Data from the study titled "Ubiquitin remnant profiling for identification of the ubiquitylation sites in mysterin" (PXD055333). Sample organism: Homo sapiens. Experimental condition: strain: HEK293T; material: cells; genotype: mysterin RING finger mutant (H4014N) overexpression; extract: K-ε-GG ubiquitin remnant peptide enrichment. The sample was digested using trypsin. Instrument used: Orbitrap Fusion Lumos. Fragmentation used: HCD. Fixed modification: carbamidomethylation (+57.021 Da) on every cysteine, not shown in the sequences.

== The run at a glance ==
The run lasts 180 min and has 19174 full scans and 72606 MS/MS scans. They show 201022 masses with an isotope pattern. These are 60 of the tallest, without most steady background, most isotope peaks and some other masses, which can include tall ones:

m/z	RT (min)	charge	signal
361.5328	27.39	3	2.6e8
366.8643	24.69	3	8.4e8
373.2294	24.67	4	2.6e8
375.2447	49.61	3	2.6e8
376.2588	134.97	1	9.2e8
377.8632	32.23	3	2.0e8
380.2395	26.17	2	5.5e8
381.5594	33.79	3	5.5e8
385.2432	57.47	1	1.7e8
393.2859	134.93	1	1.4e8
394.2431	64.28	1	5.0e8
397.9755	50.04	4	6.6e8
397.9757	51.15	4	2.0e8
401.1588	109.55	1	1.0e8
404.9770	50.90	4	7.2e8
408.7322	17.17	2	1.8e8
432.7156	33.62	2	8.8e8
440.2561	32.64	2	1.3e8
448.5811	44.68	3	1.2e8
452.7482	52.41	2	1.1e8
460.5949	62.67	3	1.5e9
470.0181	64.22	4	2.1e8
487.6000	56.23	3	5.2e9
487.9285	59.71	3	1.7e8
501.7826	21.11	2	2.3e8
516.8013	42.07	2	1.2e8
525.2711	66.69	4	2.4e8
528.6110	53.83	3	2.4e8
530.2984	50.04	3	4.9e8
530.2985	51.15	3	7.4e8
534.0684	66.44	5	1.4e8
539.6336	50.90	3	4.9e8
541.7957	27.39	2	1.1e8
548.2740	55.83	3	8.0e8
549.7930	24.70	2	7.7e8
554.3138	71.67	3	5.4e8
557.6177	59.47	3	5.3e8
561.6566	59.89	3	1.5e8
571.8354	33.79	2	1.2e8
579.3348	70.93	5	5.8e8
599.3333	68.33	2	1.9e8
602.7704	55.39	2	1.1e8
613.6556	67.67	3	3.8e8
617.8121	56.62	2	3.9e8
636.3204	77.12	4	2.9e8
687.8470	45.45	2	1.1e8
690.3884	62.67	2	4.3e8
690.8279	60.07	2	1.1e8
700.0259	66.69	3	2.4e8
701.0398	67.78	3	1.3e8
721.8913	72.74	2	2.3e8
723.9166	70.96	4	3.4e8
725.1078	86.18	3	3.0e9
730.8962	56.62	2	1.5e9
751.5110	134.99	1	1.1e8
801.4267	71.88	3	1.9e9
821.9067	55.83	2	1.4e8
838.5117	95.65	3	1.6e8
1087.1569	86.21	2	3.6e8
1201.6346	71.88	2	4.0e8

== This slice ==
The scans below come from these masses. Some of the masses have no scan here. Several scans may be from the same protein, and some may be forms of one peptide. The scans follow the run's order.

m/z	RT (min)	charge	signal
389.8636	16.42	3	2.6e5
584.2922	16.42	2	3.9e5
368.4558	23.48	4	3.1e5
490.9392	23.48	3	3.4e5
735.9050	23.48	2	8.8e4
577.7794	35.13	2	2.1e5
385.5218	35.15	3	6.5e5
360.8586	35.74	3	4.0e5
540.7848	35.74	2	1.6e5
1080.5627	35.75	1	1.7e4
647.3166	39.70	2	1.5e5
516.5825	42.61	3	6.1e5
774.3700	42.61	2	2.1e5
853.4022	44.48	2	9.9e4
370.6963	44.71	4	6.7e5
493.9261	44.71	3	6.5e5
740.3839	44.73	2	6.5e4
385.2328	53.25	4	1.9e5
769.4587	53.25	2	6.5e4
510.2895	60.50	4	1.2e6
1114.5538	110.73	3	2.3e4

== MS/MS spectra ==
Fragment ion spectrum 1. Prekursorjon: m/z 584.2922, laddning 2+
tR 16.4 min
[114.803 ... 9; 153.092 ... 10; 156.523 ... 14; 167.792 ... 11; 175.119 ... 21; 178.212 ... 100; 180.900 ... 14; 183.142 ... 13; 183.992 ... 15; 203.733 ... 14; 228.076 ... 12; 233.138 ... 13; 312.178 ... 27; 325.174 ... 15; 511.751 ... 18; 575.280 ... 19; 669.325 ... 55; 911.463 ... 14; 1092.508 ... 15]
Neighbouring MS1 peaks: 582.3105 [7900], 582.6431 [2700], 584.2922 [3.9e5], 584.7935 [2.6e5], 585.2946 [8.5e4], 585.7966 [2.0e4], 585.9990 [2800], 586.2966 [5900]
Fragment ions: y1 at 175.12, y2 at 312.18, y7-NH3²⁺ at 511.75, p-H2O²⁺ at 575.28, y5 at 669.33, y6 at 911.46
Best match: AGQK[GG]GYHHR [0.99]
From: Large ribosomal subunit protein uL3 (RPL3, P39023) (or a close relative)

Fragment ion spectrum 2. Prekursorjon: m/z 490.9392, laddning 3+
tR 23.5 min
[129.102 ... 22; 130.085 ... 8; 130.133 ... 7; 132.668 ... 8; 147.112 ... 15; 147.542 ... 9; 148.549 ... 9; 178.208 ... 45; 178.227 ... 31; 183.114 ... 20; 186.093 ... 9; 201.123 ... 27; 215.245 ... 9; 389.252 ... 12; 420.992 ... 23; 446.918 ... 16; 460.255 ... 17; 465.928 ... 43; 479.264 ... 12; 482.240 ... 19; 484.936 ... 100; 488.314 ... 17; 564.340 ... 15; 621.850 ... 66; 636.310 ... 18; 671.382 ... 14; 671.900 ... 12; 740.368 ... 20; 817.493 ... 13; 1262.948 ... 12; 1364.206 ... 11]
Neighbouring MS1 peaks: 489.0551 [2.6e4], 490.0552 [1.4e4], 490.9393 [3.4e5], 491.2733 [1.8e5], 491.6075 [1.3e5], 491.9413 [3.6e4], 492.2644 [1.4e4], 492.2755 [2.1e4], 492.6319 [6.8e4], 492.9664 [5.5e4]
Fragment ions: y1-H2O at 129.10, y1-NH3 at 130.09, y1 at 147.11, a2 at 201.12, y3 at 389.25, b4-H2O at 482.24, p-H2O³⁺ at 484.94, y4 at 488.31, y9²⁺ at 564.34, y10²⁺ at 621.85, b6-H2O at 636.31, y11²⁺ at 671.38, y6 at 817.49
Best match: EVDRPGSK[GG]VNKK [0.90]; EVDRPGSKVNK[GG]K [0.05]
From: Large ribosomal subunit protein uL3 (RPL3, P39023)

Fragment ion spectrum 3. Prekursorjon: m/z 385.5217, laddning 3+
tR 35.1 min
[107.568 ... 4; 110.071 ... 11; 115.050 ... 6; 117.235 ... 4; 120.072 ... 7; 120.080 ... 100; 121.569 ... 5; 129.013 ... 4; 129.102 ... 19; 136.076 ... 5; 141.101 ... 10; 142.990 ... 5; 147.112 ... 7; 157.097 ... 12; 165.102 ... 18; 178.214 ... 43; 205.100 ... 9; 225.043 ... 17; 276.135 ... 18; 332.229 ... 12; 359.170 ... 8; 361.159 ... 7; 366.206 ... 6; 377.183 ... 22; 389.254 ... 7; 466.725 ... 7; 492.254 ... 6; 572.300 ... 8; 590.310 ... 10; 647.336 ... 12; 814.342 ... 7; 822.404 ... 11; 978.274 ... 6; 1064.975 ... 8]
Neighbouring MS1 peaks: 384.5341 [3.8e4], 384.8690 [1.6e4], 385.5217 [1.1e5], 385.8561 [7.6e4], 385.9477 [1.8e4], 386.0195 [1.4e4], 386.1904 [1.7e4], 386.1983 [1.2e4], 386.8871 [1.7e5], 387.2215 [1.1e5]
Fragment ions: imm(F) at 120.08, y1-H2O at 129.10, y1 at 147.11, b2 at 276.14, b3-H2O at 359.17, b3 at 377.18, y2 at 389.25, y4 at 647.34
Best match: FQTMEEK[GG]K [0.98]
From: Large ribosomal subunit protein uL3 (RPL3, P39023)

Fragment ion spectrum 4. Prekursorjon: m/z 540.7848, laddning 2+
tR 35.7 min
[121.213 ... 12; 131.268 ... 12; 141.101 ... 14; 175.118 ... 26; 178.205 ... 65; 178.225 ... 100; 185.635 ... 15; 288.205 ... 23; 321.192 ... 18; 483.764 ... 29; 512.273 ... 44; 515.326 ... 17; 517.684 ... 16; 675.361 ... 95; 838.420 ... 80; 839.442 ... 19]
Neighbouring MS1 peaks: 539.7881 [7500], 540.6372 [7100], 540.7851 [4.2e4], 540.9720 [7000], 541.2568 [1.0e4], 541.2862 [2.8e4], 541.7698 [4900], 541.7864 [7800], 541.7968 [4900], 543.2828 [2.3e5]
Fragment ions: y1 at 175.12, y2 at 288.21, y4 at 515.33, y5 at 675.36, y6 at 838.42
Best match: K[GG]YCQVIR [0.99]
From: Large ribosomal subunit protein uL3 (RPL3, P39023)

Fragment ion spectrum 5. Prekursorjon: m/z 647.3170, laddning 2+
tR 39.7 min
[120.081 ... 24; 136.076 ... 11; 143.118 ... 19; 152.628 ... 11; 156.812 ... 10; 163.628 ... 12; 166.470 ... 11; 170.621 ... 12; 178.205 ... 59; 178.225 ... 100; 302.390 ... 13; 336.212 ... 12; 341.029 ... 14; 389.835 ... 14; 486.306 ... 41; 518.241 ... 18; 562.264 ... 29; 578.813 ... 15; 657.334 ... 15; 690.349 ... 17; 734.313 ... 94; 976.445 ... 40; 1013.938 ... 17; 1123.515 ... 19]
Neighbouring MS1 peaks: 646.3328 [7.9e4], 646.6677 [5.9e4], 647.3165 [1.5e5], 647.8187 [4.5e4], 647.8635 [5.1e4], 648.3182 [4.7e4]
Fragment ions: imm(F) at 120.08, a2 at 143.12, y4 at 518.24, y8²⁺ at 562.26, y6 at 734.31, y7 at 976.45, y8 at 1123.52
Best match: GLFK[GG]SENCPK [0.90]
From: La-related protein 4 (LARP4, Q71RC2)

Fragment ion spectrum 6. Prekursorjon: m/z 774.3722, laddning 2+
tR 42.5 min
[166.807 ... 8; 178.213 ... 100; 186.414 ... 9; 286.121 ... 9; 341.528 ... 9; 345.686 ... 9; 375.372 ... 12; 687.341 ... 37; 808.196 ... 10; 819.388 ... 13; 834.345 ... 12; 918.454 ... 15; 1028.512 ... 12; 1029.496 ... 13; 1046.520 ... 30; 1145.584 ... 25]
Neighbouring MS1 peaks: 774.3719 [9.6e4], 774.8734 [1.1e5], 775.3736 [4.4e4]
Fragment ions: y11²⁺ at 687.34, y6 at 819.39, y7 at 918.45, y8-H2O at 1028.51, y8-NH3 at 1029.50, y8 at 1046.52, y9 at 1145.58
Best match: SSPMVQVDEK[GG]GEK [0.75]; SSPMVQVDEKGEK[GG] [0.10]
From: La-related protein 4 (LARP4, Q71RC2)

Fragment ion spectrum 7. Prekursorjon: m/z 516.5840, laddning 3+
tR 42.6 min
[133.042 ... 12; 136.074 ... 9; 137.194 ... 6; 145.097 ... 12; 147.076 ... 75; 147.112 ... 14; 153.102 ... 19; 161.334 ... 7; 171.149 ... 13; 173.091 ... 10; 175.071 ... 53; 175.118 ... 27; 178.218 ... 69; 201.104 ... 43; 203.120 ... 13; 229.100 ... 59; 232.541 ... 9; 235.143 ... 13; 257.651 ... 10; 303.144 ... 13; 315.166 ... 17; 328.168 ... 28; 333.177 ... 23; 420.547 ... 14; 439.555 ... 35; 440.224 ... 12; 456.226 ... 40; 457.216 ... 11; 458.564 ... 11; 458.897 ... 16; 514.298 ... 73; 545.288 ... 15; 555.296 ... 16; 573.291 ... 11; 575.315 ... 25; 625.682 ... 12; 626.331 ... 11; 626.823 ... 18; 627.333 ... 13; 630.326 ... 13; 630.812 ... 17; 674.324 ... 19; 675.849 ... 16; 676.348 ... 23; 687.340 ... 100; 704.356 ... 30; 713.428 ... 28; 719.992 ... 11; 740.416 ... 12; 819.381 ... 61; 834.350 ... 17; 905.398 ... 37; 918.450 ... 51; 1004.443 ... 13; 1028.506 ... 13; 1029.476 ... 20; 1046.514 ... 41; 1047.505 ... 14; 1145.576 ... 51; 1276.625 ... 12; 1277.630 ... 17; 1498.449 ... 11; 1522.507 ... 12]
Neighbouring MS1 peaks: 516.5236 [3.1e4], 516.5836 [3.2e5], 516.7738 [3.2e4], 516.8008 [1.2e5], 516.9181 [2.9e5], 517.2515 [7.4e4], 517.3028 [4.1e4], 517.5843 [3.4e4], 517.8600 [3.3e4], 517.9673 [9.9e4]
Fragment ions: a2 at 147.08, y1 at 147.11, b2 at 175.07, y3-H2O at 315.17, PMV internal at 328.17, y3 at 333.18, PMVQ internal at 456.23, y11³⁺ at 458.56, y11³⁺ M+1 at 458.90, PMVQV internal at 555.30, y9²⁺ at 573.29, y4 at 575.32, y11²⁺ at 687.34, y5 at 704.36, y6 at 819.38, y7 at 918.45, y8-H2O at 1028.51, y8-NH3 at 1029.48, y8 at 1046.51, y9 at 1145.58, y10 at 1276.63, y10 M+1 at 1277.63
Best match: SSPMVQVDEK[GG]GEK [0.99]
From: La-related protein 4 (LARP4, Q71RC2)

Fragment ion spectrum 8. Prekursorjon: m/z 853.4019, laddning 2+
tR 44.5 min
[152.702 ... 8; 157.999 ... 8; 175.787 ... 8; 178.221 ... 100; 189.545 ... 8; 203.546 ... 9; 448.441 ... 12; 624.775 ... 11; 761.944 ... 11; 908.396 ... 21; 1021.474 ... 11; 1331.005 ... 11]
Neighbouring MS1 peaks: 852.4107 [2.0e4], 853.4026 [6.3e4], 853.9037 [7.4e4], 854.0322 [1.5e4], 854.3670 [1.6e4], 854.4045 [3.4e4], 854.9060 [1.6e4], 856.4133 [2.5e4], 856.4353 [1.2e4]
Fragment ions: y6 at 908.40, y7 at 1021.47
Best match: TVFAEHISDECK[GG]R [0.60]
From: Large ribosomal subunit protein uL3 (RPL3, P39023), if the peptide is right

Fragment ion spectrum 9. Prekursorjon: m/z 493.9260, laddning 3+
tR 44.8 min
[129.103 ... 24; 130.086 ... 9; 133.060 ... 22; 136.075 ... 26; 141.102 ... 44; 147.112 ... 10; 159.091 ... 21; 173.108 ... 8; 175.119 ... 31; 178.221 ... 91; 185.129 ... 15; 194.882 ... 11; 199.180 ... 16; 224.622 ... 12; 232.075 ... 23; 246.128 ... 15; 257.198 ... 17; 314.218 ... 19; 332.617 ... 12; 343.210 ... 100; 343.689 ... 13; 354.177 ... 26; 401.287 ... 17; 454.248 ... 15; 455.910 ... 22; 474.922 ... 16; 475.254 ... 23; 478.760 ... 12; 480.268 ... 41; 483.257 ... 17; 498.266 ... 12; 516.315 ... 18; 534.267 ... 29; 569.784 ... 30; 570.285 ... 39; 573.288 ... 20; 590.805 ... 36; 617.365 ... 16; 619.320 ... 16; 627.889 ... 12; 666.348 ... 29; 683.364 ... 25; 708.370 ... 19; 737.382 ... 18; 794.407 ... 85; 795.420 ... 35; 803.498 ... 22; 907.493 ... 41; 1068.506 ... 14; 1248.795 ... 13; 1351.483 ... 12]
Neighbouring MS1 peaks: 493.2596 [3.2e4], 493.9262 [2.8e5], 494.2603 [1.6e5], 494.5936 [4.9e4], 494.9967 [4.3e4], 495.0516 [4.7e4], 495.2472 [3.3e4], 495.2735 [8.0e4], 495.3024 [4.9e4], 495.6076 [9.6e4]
Fragment ions: imm(W) at 159.09, y1 at 175.12, AC internal at 232.08, a2 at 314.22, y3 at 343.21, b5²⁺ at 343.69, y8²⁺ at 454.25, y4 at 480.27, y9²⁺ at 534.27, y10²⁺ at 569.78, y10²⁺ M+1 at 570.29, b4 at 573.29, y11²⁺ at 619.32, y5 at 666.35, y6 at 737.38, y7 at 794.41, y8 at 907.49
Best match: K[GG]VACIGAWHPAR [0.99]
From: Large ribosomal subunit protein uL3 (RPL3, P39023) (or a close relative)

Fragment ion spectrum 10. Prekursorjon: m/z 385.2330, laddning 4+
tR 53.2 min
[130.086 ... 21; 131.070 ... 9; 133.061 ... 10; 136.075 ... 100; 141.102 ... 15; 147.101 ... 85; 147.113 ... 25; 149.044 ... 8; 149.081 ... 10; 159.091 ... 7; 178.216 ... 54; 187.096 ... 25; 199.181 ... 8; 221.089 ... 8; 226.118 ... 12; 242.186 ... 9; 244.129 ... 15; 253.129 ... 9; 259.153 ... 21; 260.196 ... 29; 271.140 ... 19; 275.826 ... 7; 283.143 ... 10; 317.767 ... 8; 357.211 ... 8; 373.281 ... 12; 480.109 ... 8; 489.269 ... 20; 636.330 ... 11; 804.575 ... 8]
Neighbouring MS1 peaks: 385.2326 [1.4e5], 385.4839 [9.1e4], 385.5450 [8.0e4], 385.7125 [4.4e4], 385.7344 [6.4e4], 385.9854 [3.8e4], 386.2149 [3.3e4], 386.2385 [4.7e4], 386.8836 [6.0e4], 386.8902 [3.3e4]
Fragment ions: y1-NH3 at 130.09, imm(Y) at 136.08, y1 at 147.11, y2-H2O at 242.19, y2 at 260.20, y3 at 373.28
Best match: K[GG]IYKIGQGYLIK [0.55]; KIYK[GG]IGQGYLIK [0.35]
From: Large ribosomal subunit protein uL3 (RPL3, P39023)

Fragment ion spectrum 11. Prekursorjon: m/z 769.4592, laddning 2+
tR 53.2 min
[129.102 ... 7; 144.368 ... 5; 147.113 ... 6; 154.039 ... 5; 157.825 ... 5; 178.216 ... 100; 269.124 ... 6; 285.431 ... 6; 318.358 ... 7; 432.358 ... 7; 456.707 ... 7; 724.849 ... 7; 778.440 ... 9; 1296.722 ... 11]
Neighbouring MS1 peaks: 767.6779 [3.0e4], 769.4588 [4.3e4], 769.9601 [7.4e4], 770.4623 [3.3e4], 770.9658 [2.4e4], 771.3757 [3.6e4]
Fragment ions: y1-H2O at 129.10, y1 at 147.11, y7 at 778.44, y10 at 1296.72
Best match: KIYK[GG]IGQGYLIK [0.65]; K[GG]IYKIGQGYLIK [0.25]
From: Large ribosomal subunit protein uL3 (RPL3, P39023)

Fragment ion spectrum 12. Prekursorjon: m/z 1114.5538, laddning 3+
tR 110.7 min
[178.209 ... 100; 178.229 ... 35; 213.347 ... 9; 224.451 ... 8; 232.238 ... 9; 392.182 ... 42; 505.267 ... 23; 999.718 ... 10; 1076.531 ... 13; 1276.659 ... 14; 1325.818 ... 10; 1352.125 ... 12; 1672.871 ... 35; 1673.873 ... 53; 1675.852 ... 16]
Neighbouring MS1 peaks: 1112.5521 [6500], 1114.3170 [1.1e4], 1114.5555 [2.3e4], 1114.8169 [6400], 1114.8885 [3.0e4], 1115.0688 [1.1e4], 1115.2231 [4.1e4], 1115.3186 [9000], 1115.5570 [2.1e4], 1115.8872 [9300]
Fragment ions: b3 at 392.18, b4 at 505.27, y10 at 1276.66, y13 at 1672.87, y13 M+1 at 1673.87
Best match: DLYLISQMDSDQFIPIWTVANMEEIK[GG]K [0.55]
From: La-related protein 4 (LARP4, Q71RC2), if the peptide is right

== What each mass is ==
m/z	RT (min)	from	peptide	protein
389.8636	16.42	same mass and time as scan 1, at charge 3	AGQK[GG]GYHHR	RPL3 (or a close relative)
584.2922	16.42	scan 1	AGQK[GG]GYHHR	RPL3 (or a close relative)
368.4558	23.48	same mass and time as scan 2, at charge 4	EVDRPGSK[GG]VNKK (site uncertain)	RPL3
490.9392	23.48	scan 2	EVDRPGSK[GG]VNKK (site uncertain)	RPL3
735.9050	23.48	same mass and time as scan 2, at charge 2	EVDRPGSK[GG]VNKK (site uncertain)	RPL3
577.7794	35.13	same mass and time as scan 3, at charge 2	FQTMEEK[GG]K	RPL3
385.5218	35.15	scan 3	FQTMEEK[GG]K	RPL3
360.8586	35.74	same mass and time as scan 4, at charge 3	K[GG]YCQVIR	RPL3
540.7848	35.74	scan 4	K[GG]YCQVIR	RPL3
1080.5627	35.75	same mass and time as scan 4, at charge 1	K[GG]YCQVIR	RPL3
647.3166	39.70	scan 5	GLFK[GG]SENCPK	LARP4
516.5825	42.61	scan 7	SSPMVQVDEK[GG]GEK	LARP4
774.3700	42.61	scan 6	SSPMVQVDEK[GG]GEK (site uncertain)	LARP4
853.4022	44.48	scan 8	TVFAEHISDECK[GG]R (uncertain)	RPL3, if the peptide is right
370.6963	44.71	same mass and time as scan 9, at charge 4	K[GG]VACIGAWHPAR	RPL3 (or a close relative)
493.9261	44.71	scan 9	K[GG]VACIGAWHPAR	RPL3 (or a close relative)
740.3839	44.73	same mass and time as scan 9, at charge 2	K[GG]VACIGAWHPAR	RPL3 (or a close relative)
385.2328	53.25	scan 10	K[GG]IYKIGQGYLIK (site uncertain)	RPL3
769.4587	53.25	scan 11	KIYK[GG]IGQGYLIK (site uncertain)	RPL3
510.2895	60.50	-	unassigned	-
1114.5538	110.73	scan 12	DLYLISQMDSDQFIPIWTVANMEEIK[GG]K (uncertain)	LARP4, if the peptide is right

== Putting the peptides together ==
- Scans 1, 2, 3, 4, 9, 10 and 11: 6 peptides of Large ribosomal subunit protein uL3 (RPL3, P39023). These scans cover residues 59-70, 155-161, 250-261, 269-277, 283-294 and 379-386 of its 403 residues. 2 of the peptides could also come from a close relative. Scan 8 may belong here too.
- Scans 5, 6 and 7: 2 peptides of La-related protein 4 (LARP4, Q71RC2). These scans cover residues 179-191 and 217-226 of its 724 residues. Scan 12 may belong here too.